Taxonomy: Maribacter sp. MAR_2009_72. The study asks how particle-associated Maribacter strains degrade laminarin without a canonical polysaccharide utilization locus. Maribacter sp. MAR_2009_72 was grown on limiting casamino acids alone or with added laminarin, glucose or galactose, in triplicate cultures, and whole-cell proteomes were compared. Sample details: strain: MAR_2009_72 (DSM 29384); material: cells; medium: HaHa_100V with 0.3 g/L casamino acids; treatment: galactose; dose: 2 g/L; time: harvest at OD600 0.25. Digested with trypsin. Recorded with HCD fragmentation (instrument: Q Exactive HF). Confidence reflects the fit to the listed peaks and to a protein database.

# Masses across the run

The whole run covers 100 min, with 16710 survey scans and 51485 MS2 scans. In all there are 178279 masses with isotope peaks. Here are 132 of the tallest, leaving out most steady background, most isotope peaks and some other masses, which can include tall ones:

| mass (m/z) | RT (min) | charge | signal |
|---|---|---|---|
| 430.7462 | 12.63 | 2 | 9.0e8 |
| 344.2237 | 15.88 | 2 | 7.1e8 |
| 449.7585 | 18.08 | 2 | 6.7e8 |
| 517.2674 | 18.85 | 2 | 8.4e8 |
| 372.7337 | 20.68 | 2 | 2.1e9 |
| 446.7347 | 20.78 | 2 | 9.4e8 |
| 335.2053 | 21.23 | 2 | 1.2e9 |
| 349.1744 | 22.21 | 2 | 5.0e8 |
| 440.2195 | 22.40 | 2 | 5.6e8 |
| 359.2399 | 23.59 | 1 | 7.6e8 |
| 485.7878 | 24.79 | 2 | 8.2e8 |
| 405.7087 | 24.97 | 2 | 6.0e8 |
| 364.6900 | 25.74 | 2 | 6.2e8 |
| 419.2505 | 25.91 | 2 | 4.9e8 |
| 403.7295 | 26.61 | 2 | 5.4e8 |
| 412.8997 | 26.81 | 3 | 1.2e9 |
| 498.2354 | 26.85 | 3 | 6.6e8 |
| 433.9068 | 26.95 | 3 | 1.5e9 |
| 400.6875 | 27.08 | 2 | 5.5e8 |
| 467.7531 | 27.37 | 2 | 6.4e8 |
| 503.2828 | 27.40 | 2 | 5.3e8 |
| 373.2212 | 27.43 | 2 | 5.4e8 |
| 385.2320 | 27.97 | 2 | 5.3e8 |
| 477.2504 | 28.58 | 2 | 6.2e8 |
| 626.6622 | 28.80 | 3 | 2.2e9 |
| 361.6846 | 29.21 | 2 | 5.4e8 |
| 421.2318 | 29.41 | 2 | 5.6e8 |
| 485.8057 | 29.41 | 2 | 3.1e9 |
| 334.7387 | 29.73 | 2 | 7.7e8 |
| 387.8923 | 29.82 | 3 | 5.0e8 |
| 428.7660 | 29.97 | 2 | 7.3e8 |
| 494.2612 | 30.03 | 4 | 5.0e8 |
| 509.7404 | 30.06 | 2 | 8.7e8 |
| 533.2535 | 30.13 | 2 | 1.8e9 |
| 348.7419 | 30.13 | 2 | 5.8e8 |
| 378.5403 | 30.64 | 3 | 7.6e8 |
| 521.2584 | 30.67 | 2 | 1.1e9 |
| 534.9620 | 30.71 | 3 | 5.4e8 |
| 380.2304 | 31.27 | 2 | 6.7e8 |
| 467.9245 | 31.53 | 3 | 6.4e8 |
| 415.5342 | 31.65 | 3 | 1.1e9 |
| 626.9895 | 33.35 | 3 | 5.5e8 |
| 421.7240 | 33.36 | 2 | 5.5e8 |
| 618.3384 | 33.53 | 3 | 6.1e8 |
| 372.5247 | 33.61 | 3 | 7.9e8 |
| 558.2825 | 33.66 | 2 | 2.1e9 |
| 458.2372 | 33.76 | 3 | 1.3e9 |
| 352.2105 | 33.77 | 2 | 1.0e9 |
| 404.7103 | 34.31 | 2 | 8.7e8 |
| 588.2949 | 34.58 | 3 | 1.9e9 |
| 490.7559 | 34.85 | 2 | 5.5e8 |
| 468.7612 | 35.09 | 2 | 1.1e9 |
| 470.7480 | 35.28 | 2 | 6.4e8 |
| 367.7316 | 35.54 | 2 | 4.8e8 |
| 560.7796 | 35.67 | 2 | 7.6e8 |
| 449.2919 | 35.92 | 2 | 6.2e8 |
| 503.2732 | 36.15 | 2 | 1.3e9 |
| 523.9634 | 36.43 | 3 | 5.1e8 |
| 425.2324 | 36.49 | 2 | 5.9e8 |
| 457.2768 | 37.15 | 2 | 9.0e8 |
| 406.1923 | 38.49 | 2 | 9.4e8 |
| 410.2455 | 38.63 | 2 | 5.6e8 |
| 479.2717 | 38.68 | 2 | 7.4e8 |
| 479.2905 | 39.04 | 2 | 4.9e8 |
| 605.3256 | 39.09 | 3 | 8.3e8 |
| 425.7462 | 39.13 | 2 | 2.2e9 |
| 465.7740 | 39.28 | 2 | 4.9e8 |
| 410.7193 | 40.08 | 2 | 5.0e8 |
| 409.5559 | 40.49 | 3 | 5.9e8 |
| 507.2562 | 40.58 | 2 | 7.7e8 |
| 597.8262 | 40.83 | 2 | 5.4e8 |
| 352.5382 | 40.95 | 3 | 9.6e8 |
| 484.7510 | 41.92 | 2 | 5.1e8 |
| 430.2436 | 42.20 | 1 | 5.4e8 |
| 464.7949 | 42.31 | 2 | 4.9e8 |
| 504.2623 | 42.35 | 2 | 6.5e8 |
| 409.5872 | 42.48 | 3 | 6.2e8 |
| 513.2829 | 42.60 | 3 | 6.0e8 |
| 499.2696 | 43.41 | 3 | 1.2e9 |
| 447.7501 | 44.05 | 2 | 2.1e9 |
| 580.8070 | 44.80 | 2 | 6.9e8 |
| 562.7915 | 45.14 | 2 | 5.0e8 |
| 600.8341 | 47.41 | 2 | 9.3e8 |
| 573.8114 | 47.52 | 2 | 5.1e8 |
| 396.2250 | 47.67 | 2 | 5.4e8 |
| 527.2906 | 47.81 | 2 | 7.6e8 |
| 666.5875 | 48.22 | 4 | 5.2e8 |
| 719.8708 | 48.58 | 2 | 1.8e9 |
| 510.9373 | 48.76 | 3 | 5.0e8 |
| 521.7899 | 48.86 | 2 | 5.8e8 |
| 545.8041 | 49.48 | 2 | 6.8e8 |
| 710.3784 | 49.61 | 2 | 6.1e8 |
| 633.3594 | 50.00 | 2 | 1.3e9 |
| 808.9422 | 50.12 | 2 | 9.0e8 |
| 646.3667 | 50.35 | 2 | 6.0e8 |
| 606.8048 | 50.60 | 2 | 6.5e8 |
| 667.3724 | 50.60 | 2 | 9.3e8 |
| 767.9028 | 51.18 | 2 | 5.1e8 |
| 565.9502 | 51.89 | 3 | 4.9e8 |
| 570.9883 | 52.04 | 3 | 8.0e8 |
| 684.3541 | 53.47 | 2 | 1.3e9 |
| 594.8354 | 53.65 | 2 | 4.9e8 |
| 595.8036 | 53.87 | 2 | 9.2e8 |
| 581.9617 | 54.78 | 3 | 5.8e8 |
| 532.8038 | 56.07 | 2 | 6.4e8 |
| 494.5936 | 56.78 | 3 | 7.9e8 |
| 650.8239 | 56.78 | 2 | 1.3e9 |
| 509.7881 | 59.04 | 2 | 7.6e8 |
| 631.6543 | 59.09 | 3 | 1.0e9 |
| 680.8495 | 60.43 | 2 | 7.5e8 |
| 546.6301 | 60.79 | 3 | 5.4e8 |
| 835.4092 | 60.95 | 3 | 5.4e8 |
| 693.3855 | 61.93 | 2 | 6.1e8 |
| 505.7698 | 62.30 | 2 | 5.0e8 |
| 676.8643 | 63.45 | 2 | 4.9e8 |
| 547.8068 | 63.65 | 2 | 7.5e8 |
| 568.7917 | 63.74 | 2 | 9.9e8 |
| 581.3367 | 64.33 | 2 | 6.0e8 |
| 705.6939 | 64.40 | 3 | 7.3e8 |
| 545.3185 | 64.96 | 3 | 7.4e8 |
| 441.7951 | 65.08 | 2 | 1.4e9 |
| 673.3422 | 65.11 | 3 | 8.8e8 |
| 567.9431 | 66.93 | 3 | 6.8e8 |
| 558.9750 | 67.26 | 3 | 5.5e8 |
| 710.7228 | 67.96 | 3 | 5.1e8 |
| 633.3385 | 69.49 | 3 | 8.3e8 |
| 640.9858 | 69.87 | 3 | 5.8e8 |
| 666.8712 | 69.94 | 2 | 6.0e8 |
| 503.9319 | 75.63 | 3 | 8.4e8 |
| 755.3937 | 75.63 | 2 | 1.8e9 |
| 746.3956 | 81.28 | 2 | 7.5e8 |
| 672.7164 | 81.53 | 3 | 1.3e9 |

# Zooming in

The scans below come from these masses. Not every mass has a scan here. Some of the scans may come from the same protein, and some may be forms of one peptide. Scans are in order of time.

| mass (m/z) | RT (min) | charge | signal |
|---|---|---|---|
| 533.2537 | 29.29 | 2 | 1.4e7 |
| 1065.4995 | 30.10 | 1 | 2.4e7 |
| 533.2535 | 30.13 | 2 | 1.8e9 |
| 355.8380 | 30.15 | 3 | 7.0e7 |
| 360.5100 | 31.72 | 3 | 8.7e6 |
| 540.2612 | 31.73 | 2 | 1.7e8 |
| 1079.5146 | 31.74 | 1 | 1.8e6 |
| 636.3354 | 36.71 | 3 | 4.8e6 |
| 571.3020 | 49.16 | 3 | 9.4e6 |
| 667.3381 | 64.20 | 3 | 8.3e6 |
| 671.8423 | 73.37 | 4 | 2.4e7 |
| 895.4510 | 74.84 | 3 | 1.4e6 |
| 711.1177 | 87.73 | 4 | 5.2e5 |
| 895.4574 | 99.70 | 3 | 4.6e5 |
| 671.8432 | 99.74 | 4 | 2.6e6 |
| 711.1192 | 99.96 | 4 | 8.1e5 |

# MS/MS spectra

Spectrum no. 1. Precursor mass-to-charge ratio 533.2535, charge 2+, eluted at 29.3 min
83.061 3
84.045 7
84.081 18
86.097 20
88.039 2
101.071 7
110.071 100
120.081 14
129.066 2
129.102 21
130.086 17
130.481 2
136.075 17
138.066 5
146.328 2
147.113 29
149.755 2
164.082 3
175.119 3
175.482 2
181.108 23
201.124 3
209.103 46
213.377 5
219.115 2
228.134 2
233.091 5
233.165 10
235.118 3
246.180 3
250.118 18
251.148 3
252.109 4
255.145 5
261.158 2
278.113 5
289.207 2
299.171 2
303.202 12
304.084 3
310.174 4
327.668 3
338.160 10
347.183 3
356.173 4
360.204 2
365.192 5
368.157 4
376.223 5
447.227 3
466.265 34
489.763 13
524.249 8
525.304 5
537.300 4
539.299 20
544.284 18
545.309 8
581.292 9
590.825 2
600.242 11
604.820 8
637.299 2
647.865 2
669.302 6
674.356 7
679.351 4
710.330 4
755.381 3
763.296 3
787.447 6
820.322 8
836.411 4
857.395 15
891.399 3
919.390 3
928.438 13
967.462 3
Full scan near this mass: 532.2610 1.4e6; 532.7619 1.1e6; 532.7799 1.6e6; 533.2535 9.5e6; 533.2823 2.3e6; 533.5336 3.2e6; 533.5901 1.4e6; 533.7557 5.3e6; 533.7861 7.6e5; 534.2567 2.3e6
Potential peptides:
  HAFEDYGVK, probability 0.99
From: a variant or close relative of Outer membrane protein OmpA (SAMN05192545_3571, A0ABY0UYE1, Maribacter dokdonensis)
Assigned peaks:
- y1, 147.11
- y2, 246.18
- y3, 303.20
- y4, 466.27
- y5, 581.29
- y6, 710.33
- y7, 857.40
- y8, 928.44
- b2, 209.10
- b3, 356.17
- b5, 600.24
- b6, 763.30
- b7, 820.32
- b8, 919.39
- y1-H2O, 129.10
- y1-NH3, 130.09
- b3-H2O, 338.16
- a2, 181.11
- a8, 891.40
- p-H2O 2+, 524.25
- imm. E-H2O, 84.05
- imm. K-NH3, 84.08
- imm. D, 88.04
- imm. H, 110.07
- imm. F, 120.08
- imm. Y, 136.08

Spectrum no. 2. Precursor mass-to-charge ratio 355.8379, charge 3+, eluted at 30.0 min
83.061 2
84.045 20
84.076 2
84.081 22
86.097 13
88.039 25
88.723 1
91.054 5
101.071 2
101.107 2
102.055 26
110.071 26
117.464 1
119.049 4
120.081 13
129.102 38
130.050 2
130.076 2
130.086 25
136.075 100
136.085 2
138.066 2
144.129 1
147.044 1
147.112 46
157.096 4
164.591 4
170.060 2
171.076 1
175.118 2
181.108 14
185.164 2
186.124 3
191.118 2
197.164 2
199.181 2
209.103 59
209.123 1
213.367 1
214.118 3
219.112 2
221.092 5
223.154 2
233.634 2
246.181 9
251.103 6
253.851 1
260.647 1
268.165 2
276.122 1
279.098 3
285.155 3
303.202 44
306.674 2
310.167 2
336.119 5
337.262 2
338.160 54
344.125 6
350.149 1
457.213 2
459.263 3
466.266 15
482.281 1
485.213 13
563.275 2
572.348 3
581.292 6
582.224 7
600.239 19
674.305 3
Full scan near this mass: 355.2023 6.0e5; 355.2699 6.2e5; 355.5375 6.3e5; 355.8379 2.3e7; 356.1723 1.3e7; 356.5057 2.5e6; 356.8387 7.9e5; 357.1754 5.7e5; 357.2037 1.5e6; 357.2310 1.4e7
Same neutral mass as scan 1, at another charge. Recurring here: scan 1's b2, b5, y1, y2, y3, y4 and y5.
Potential peptides:
  HAFEDYGVK, probability 0.99
From: a variant or close relative of Outer membrane protein OmpA (SAMN05192545_3571, A0ABY0UYE1, Maribacter dokdonensis)
Assigned peaks:
- y1, 147.11
- y2, 246.18
- y3, 303.20
- y4, 466.27
- y4 2+, 233.63
- y5, 581.29
- b2, 209.10
- b4, 485.21
- b5, 600.24
- y1-H2O, 129.10
- y1-NH3, 130.09
- y5-H2O, 563.28
- b3-H2O, 338.16
- b5-H2O, 582.22
- a2, 181.11
- GV internal, 157.10
- AF-CO internal, 191.12
- AF internal, 219.11
- YG internal, 221.09
- DY-CO internal, 251.10
- DY internal, 279.10
- DYG internal, 336.12
- imm. E-H2O, 84.05
- imm. K-NH3, 84.08
- imm. D, 88.04
- imm. K, 101.11
- imm. E, 102.06
- imm. H, 110.07
- imm. F, 120.08
- imm. Y, 136.08

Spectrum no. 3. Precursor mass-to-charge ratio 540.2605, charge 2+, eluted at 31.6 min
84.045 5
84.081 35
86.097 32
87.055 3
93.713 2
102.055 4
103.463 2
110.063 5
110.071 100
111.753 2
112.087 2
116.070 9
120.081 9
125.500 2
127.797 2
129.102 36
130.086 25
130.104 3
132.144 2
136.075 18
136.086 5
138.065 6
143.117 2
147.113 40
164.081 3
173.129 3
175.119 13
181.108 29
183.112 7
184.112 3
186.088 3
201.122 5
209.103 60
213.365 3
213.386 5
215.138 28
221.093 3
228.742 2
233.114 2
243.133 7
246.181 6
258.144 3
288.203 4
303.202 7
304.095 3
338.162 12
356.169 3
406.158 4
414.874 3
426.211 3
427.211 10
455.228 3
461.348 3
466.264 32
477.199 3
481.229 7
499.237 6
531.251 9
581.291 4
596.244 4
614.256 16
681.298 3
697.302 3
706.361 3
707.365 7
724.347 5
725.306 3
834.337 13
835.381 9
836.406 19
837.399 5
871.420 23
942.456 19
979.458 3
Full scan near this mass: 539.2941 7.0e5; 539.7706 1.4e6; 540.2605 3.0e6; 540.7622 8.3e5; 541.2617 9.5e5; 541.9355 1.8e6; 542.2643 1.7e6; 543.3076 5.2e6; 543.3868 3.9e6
Relative to scan 1, this peptide measures about 14.01 Da heavier. Recurring here: that scan's b2, b3, y1, y2, y3, y4 and y5. Moved by the same mass: that scan's b5 to 614.26, b7 to 834.34, y6 to 724.35, y7 to 871.42, y8 to 942.46.
Potential peptides:
  HAFE(me)DYGVK, probability 0.90
From: a variant or close relative of Outer membrane protein OmpA (SAMN05192545_3571, A0ABY0UYE1, Maribacter dokdonensis)
Assigned peaks:
- y1, 147.11
- y2, 246.18
- y3, 303.20
- y4, 466.26
- y5, 581.29
- y6, 724.35
- y7, 871.42
- y8, 942.46
- b2, 209.10
- b3, 356.17
- b5, 614.26
- b7, 834.34
- y1-H2O, 129.10
- y1-NH3, 130.09
- y7-H2O 2+, 427.21
- b3-H2O, 338.16
- b5-H2O, 596.24
- a2, 181.11
- p-H2O 2+, 531.25
- YG internal, 221.09
- FE(me)D internal, 406.16
- AFE(me)D internal, 477.20
- imm. K-NH3, 84.08
- imm. H, 110.07
- imm. F, 120.08
- imm. Y, 136.08

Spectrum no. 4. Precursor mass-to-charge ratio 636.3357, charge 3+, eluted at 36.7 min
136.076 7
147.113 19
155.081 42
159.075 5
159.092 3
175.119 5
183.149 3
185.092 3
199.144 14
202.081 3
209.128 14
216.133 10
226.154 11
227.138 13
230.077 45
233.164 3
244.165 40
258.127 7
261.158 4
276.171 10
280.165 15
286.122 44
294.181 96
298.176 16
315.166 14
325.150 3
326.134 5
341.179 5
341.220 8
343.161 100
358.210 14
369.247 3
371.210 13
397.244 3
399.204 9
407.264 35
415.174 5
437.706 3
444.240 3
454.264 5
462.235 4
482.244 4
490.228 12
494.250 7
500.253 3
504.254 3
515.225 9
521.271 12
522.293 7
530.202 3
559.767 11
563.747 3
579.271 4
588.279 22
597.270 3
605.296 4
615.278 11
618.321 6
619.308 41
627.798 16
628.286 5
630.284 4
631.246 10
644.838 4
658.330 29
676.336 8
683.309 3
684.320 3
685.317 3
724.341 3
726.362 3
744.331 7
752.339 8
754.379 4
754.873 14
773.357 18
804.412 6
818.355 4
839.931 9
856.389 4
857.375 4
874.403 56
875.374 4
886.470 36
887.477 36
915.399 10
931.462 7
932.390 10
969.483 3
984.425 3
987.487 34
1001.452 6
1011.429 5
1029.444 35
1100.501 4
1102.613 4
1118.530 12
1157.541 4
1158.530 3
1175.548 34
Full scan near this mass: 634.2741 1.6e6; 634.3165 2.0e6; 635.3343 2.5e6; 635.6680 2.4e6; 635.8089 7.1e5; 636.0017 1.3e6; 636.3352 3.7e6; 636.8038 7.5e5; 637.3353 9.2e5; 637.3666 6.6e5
Potential peptides:
  LSAVGYGEDKPIATNNTR with an M+1 precursor, probability 0.35
From: a variant or close relative of Outer membrane protein OmpA (SAMN05192545_3571, A0ABY0UYE1, Maribacter dokdonensis), if the peptide is right
Assigned peaks:
- y1, 175.12
- y2, 276.17
- y4, 504.25
- y5, 605.30
- y6, 676.34
- y8, 886.47
- y12 2+, 658.33
- y5-NH3, 588.28
- b9-H2O, 874.40
- a3, 244.17
- imm. Y, 136.08
- y8 M+1, 887.48

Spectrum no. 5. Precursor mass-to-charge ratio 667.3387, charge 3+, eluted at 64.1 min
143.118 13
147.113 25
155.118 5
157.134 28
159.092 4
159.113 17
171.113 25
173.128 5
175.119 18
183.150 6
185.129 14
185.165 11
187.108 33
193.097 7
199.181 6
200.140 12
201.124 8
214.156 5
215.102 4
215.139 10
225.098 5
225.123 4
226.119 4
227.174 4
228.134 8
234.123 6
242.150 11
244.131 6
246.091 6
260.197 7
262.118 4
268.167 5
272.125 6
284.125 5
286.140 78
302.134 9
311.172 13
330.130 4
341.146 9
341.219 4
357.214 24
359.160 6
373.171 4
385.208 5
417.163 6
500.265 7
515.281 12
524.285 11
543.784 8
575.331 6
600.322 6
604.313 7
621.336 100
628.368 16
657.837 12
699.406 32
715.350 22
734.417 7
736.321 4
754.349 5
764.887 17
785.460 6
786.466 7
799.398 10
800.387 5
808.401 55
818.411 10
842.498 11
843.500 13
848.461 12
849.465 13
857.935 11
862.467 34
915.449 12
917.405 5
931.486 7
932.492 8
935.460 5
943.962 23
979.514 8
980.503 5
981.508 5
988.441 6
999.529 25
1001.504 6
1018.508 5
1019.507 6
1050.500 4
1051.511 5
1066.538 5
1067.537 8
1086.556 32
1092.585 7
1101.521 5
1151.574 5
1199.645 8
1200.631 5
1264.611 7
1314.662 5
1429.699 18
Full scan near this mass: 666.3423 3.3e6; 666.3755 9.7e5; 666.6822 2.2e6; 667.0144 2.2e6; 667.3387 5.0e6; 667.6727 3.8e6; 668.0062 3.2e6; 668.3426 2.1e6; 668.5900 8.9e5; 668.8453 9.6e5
Potential peptides:
  LGDVSVDDLSHYAIDGT(-h2o)IK, probability 0.45
  LGDVSVDDLSHYAID(-h2o)GTIK, probability 0.45
From: Outer membrane protein OmpA (SAMN05192545_3571, A0ABY0UYE1, Maribacter dokdonensis)
Assigned peaks, assuming the first:
- y1, 147.11
- y2, 260.20
- y5, 515.28
- y6, 628.37
- y7, 699.41
- y8, 862.47
- y9, 999.53
- y9 2+, 500.27
- y10, 1086.56
- y10 2+, 543.78
- y11, 1199.65
- y11 2+, 600.32
- y12, 1314.66
- y12 2+, 657.84
- y13, 1429.70
- y13 2+, 715.35
- y14 2+, 764.89
- y15 2+, 808.40
- y16 2+, 857.94
- y17 2+, 915.45
- y18 2+, 943.96
- b2, 171.11
- b3, 286.14
- b4, 385.21
- y9-H2O, 981.51
- y15-H2O 2+, 799.40
- a2, 143.12
- a4, 357.21
- AI-CO internal, 157.13
- VS-CO internal, 159.11
- LS-CO internal, 173.13
- AI internal, 185.13
- VS internal, 187.11
- LS internal, 201.12
- DV internal, 215.10
- SH internal, 225.10
- GDV internal, 272.13
- DVS-H2O internal, 284.13
- DVS internal, 302.13
- VDD internal, 330.13
- SVDD internal, 417.16

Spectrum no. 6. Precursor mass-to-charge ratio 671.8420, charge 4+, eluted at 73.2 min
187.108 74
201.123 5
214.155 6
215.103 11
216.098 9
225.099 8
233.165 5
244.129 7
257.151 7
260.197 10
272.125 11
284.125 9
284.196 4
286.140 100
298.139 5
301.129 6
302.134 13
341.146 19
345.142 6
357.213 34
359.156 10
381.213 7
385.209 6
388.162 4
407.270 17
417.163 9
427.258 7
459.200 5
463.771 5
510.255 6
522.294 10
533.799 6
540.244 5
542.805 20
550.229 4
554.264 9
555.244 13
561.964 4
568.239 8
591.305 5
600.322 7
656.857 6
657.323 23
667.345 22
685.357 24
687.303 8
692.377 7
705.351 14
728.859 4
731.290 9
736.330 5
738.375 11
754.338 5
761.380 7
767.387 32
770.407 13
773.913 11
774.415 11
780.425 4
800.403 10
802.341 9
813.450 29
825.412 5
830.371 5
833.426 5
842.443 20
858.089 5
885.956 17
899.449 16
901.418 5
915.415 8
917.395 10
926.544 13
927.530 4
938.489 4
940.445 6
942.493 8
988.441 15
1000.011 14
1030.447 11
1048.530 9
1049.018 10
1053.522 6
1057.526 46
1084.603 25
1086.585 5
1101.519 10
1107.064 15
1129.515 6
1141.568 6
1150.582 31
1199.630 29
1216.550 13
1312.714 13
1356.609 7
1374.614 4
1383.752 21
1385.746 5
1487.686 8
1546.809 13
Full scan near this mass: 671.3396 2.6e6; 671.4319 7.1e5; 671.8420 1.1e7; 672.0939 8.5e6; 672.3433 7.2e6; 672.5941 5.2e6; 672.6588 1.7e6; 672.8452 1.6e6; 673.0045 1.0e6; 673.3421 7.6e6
Potential peptides:
  LGDVSVDDLSHYAIDGTIKYDFIK, probability 0.99
From: a variant or close relative of Outer membrane protein OmpA (SAMN05192545_3571, A0ABY0UYE1, Maribacter dokdonensis)
Assigned peaks:
- y2, 260.20
- y3, 407.27
- y4, 522.29
- y5, 685.36
- y6, 813.45
- y7, 926.54
- y7 2+, 463.77
- y9, 1084.60
- y9 2+, 542.81
- y10, 1199.63
- y10 2+, 600.32
- y11, 1312.71
- y11 2+, 656.86
- y12, 1383.75
- y12 2+, 692.38
- y13, 1546.81
- y13 2+, 773.91
- y14 2+, 842.44
- y14 3+, 561.96
- y15 2+, 885.96
- y16 2+, 942.49
- y17 2+, 1000.01
- y18 2+, 1057.53
- y18 3+, 705.35
- y19 2+, 1107.06
- y19 3+, 738.38
- y20 2+, 1150.58
- y20 3+, 767.39
- y21 3+, 800.40
- b3, 286.14
- b4, 385.21
- b19 3+, 667.35
- y9-H2O 2+, 533.80
- y18-H2O 2+, 1048.53
- y18-NH3 2+, 1049.02
- y20-H2O 2+, 1141.57
- a4, 357.21
- VS internal, 187.11
- LS internal, 201.12
- DV internal, 215.10
- SH internal, 225.10
- GDV internal, 272.13
- DVS-H2O internal, 284.13
- HY internal, 301.13
- DVS internal, 302.13
- GDVS internal, 359.16
- SHY internal, 388.16
- SVDD internal, 417.16
- SHYA internal, 459.20
- KYDF internal, 554.26
- y13 2+ M+1, 774.42

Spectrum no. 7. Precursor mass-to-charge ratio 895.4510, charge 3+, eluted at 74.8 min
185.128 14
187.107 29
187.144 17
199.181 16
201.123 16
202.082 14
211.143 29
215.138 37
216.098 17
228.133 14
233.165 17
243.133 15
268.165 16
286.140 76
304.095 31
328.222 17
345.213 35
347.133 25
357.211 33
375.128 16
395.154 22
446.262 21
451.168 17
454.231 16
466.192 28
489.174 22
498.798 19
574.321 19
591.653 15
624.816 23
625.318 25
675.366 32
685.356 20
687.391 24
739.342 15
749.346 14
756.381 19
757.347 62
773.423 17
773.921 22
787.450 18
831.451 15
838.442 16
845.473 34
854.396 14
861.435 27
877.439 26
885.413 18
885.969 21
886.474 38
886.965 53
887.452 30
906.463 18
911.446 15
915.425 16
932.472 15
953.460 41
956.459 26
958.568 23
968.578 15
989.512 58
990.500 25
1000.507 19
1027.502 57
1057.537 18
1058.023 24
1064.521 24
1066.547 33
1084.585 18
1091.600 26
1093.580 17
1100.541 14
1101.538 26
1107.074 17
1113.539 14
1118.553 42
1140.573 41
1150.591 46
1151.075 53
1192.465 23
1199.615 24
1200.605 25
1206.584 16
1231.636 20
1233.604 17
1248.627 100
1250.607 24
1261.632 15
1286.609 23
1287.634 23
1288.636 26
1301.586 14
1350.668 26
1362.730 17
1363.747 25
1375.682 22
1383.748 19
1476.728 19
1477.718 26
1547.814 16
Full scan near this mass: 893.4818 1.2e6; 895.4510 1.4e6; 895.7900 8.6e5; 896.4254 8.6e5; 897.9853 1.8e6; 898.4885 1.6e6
The same neutral mass as scan 6, at another charge, but 2 min later. Shared peaks include that scan's y9, y10, y12, y13 2+, y15 2+, y18 2+, y19 2+ and y20 2+.
Potential peptides:
  LGDVSVDDLSHYAIDGTIKYDFIK, probability 0.90
From: a variant or close relative of Outer membrane protein OmpA (SAMN05192545_3571, A0ABY0UYE1, Maribacter dokdonensis)
Assigned peaks:
- y5, 685.36
- y9, 1084.59
- y10, 1199.62
- y12, 1383.75
- y13 2+, 773.92
- y15 2+, 885.97
- y18 2+, 1057.54
- y19 2+, 1107.07
- y20 2+, 1150.59
- b3, 286.14
- b12, 1301.59
- b19 2+, 1000.51
- y15-NH3 2+, 877.44
- y22-H2O 2+, 1248.63
- b5-H2O, 454.23
- y15 2+ M+1, 886.47

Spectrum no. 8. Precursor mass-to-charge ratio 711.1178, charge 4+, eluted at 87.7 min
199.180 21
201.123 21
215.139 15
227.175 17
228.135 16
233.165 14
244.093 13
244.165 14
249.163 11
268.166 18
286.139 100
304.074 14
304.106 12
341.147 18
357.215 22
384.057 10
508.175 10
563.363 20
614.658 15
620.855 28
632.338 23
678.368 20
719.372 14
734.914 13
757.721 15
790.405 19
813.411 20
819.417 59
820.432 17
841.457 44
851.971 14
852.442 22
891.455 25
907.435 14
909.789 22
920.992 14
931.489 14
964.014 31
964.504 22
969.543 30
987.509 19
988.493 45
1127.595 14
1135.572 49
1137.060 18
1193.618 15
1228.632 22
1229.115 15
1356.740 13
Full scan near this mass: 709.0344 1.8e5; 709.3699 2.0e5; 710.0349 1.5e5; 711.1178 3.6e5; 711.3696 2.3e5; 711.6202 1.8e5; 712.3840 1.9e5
Potential peptides:
  LGDVSVDDLSHYAIDGTIKYDFIKR with an M+1 precursor, probability 0.99
From: a variant or close relative of Outer membrane protein OmpA (SAMN05192545_3571, A0ABY0UYE1, Maribacter dokdonensis)
Assigned peaks:
- y4, 563.36
- y6, 841.46
- y7, 969.54
- y10 2+, 620.86
- y11 2+, 678.37
- y12 2+, 734.91
- y14 2+, 851.97
- y16 2+, 964.01
- y19 2+, 1135.57
- y20 3+, 790.41
- y21 2+, 1228.63
- y21 3+, 819.42
- y22 3+, 852.44
- y24 3+, 909.79
- b3, 286.14
- LS internal, 201.12
- TI internal, 215.14

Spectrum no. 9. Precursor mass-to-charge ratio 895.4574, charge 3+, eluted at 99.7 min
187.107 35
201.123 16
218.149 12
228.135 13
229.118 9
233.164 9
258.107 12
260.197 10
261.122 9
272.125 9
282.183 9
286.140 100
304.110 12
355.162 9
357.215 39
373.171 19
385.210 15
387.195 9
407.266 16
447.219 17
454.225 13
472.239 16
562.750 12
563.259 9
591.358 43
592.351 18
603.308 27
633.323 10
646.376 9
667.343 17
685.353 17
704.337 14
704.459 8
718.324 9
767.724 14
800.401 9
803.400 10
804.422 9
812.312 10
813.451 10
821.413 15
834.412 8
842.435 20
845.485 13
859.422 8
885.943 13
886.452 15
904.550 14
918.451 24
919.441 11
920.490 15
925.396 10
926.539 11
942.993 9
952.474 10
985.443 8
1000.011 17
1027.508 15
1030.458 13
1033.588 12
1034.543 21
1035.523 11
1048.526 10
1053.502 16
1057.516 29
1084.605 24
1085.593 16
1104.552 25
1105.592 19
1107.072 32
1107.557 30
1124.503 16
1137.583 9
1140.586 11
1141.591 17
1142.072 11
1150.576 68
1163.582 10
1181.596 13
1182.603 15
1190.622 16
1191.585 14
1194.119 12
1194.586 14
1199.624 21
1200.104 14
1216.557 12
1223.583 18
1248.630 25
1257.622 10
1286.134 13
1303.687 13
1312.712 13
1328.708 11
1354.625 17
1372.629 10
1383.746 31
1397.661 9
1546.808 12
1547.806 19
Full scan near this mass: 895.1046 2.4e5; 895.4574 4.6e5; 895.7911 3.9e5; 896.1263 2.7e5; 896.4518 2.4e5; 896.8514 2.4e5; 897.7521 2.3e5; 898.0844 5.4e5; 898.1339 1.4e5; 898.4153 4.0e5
Same neutral mass as scan 6, at another charge, but 26 min later. The peaks in common include scan 6's y12, y13, y14 2+, y15 2+, y17 2+, y18 2+, y19 2+ and y20 2+.
Potential peptides:
  LGDVSVDDLSHYAIDGTIKYDFIK, probability 0.99
From: a variant or close relative of Outer membrane protein OmpA (SAMN05192545_3571, A0ABY0UYE1, Maribacter dokdonensis)
Assigned peaks:
- y2, 260.20
- y3, 407.27
- y5, 685.35
- y6, 813.45
- y7, 926.54
- y9, 1084.61
- y10, 1199.62
- y11, 1312.71
- y12, 1383.75
- y13, 1546.81
- y14 2+, 842.44
- y15 2+, 885.94
- y17 2+, 1000.01
- y18 2+, 1057.52
- y19 2+, 1107.07
- y20 2+, 1150.58
- y21 2+, 1200.10
- y22 2+, 1257.62
- y23 2+, 1286.13
- b3, 286.14
- b4, 385.21
- b5, 472.24
- b13, 1372.63
- y5-H2O, 667.34
- y10-NH3, 1182.60
- y18-H2O 2+, 1048.53
- y20-NH3 2+, 1142.07
- y21-NH3 2+, 1191.59
- y22-H2O 2+, 1248.63
- b5-H2O, 454.23
- b13-H2O, 1354.63
- a4, 357.22
- VS internal, 187.11
- LS internal, 201.12
- DL internal, 229.12
- GDV internal, 272.13
- y15 2+ M+1, 886.45
- y13 M+1, 1547.81

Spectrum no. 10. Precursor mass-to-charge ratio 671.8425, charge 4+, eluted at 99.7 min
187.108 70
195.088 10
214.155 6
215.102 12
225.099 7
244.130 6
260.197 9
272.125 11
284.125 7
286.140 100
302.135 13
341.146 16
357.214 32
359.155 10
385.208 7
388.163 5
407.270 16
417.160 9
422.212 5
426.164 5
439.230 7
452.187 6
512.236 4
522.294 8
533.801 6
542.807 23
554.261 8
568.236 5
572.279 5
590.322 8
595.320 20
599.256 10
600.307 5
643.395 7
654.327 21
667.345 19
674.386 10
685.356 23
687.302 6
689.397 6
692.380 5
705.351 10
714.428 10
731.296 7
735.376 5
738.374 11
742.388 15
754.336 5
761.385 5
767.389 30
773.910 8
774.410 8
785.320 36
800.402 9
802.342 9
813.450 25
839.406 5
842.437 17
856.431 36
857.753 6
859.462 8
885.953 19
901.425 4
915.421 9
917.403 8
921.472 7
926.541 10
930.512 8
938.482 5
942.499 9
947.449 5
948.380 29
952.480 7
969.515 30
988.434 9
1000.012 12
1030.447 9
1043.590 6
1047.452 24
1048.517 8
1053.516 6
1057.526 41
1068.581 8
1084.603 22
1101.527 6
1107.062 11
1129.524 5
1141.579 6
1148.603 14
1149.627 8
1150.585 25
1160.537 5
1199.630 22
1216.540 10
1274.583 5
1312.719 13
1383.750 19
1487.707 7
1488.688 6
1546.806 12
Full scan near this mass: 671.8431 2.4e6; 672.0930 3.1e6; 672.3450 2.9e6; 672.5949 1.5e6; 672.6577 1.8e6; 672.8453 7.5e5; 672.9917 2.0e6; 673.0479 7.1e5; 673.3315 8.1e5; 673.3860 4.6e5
The same precursor as scan 6, but 26 min later. The peaks in common include that scan's y17 2+, y18 2+, y18 3+, y19 2+, y19 3+, y20 2+, y20 3+ and y21 3+.
Potential peptides:
  LGDVSVDDLSHYAIDGTIKYDFIK, probability 0.99
From: a variant or close relative of Outer membrane protein OmpA (SAMN05192545_3571, A0ABY0UYE1, Maribacter dokdonensis)
Assigned peaks:
- y2, 260.20
- y3, 407.27
- y4, 522.29
- y5, 685.36
- y6, 813.45
- y7, 926.54
- y9, 1084.60
- y9 2+, 542.81
- y10, 1199.63
- y11, 1312.72
- y12, 1383.75
- y12 2+, 692.38
- y13, 1546.81
- y13 2+, 773.91
- y14 2+, 842.44
- y15 2+, 885.95
- y16 2+, 942.50
- y17 2+, 1000.01
- y18 2+, 1057.53
- y18 3+, 705.35
- y19 2+, 1107.06
- y19 3+, 738.37
- y20 2+, 1150.59
- y20 3+, 767.39
- y21 3+, 800.40
- y23 3+, 857.75
- b3, 286.14
- b4, 385.21
- b19 3+, 667.35
- y9-H2O 2+, 533.80
- y18-H2O 2+, 1048.52
- y20-H2O 2+, 1141.58
- a4, 357.21
- VS internal, 187.11
- DV internal, 215.10
- SH internal, 225.10
- GDV internal, 272.13
- DVS-H2O internal, 284.13
- DVS internal, 302.14
- GDVS internal, 359.16
- SHY internal, 388.16
- SVDD internal, 417.16
- YDF internal, 426.16
- KYDF internal, 554.26
- y13 2+ M+1, 774.41

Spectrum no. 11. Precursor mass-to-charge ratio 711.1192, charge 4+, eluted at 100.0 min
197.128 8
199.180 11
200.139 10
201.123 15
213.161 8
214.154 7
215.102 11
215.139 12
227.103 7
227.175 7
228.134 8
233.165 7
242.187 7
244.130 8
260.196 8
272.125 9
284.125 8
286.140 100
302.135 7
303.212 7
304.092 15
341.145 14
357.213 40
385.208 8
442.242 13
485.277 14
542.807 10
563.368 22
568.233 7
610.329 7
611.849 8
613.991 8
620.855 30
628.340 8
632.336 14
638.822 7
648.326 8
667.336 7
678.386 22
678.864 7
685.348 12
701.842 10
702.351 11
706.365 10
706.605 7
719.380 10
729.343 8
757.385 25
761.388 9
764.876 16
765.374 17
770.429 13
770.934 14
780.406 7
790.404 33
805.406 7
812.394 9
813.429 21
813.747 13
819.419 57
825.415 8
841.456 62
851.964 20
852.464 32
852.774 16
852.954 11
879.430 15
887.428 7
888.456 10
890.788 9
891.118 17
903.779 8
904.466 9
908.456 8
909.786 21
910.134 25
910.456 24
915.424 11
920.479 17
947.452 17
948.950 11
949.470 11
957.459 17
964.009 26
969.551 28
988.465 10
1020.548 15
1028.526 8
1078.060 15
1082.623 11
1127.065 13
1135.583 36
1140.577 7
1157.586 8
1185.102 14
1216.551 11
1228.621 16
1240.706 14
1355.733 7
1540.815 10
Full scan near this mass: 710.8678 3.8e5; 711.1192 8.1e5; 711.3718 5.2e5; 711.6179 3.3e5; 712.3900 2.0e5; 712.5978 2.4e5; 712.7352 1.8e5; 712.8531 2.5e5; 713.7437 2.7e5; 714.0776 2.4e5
Potential peptides:
  LGDVSVDDLSHYAIDGTIKYDFIKR with an M+1 precursor, probability 0.99
From: a variant or close relative of Outer membrane protein OmpA (SAMN05192545_3571, A0ABY0UYE1, Maribacter dokdonensis)
Assigned peaks:
- y2, 303.21
- y4, 563.37
- y5, 678.39
- y6, 841.46
- y7, 969.55
- y7 2+, 485.28
- y8, 1082.62
- y10, 1240.71
- y10 2+, 620.86
- y11, 1355.73
- y13 2+, 770.43
- y14 2+, 851.96
- y15 2+, 920.48
- y15 3+, 613.99
- y16 2+, 964.01
- y17 2+, 1020.55
- y18 2+, 1078.06
- y19 2+, 1135.58
- y19 3+, 757.39
- y20 2+, 1185.10
- y20 3+, 790.40
- y21 2+, 1228.62
- y21 3+, 819.42
- y23 3+, 890.79
- y24 3+, 909.79
- b3, 286.14
- b4, 385.21
- b19 3+, 667.34
- y3-NH3 2+, 200.14
- y10-H2O 2+, 611.85
- y19-NH3 2+, 1127.07
- a4, 357.21
- p-H2O 4+, 706.37
- p-NH3 4+, 706.61
- TI-H2O internal, 197.13
- LS internal, 201.12
- DV internal, 215.10
- TI internal, 215.14
- IK internal, 242.19
- GDV internal, 272.13
- DVS-H2O internal, 284.13
- DVS internal, 302.14
- y13 2+ M+1, 770.93
- y14 2+ M+1, 852.46
- y23 3+ M+1, 891.12

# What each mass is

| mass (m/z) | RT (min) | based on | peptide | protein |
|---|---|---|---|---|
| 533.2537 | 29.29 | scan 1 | HAFEDYGVK | a variant or close relative of Outer membrane protein OmpA (A0ABY0UYE1) |
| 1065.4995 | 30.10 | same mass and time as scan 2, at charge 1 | HAFEDYGVK | a variant or close relative of Outer membrane protein OmpA (A0ABY0UYE1) |
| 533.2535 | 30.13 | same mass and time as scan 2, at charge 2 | HAFEDYGVK | a variant or close relative of Outer membrane protein OmpA (A0ABY0UYE1) |
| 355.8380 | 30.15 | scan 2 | HAFEDYGVK | a variant or close relative of Outer membrane protein OmpA (A0ABY0UYE1) |
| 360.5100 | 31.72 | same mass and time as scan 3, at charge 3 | HAFE(me)DYGVK | a variant or close relative of Outer membrane protein OmpA (A0ABY0UYE1) |
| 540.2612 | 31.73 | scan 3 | HAFE(me)DYGVK | a variant or close relative of Outer membrane protein OmpA (A0ABY0UYE1) |
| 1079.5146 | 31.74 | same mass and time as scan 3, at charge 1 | HAFE(me)DYGVK | a variant or close relative of Outer membrane protein OmpA (A0ABY0UYE1) |
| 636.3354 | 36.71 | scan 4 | LSAVGYGEDKPIATNNTR with an M+1 precursor (only a guess) | a variant or close relative of Outer membrane protein OmpA (A0ABY0UYE1), if the peptide is right |
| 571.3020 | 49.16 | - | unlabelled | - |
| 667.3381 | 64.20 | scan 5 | LGDVSVDDLSHYAIDGT(-h2o)IK (site uncertain) | Outer membrane protein OmpA (A0ABY0UYE1) |
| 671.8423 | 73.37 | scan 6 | LGDVSVDDLSHYAIDGTIKYDFIK | a variant or close relative of Outer membrane protein OmpA (A0ABY0UYE1) |
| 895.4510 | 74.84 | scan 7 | LGDVSVDDLSHYAIDGTIKYDFIK | a variant or close relative of Outer membrane protein OmpA (A0ABY0UYE1) |
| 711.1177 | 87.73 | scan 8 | LGDVSVDDLSHYAIDGTIKYDFIKR with an M+1 precursor | a variant or close relative of Outer membrane protein OmpA (A0ABY0UYE1) |
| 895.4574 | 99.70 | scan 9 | LGDVSVDDLSHYAIDGTIKYDFIK | a variant or close relative of Outer membrane protein OmpA (A0ABY0UYE1) |
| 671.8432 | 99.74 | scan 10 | LGDVSVDDLSHYAIDGTIKYDFIK | a variant or close relative of Outer membrane protein OmpA (A0ABY0UYE1) |
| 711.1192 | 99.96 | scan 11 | LGDVSVDDLSHYAIDGTIKYDFIKR with an M+1 precursor | a variant or close relative of Outer membrane protein OmpA (A0ABY0UYE1) |

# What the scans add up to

- Scans 1, 2, 3, 5, 6, 7, 8, 9, 10 and 11: 4 peptides of Outer membrane protein OmpA (SAMN05192545_3571, A0ABY0UYE1, Maribacter dokdonensis) or of its close relatives. Scan 4 may belong here too.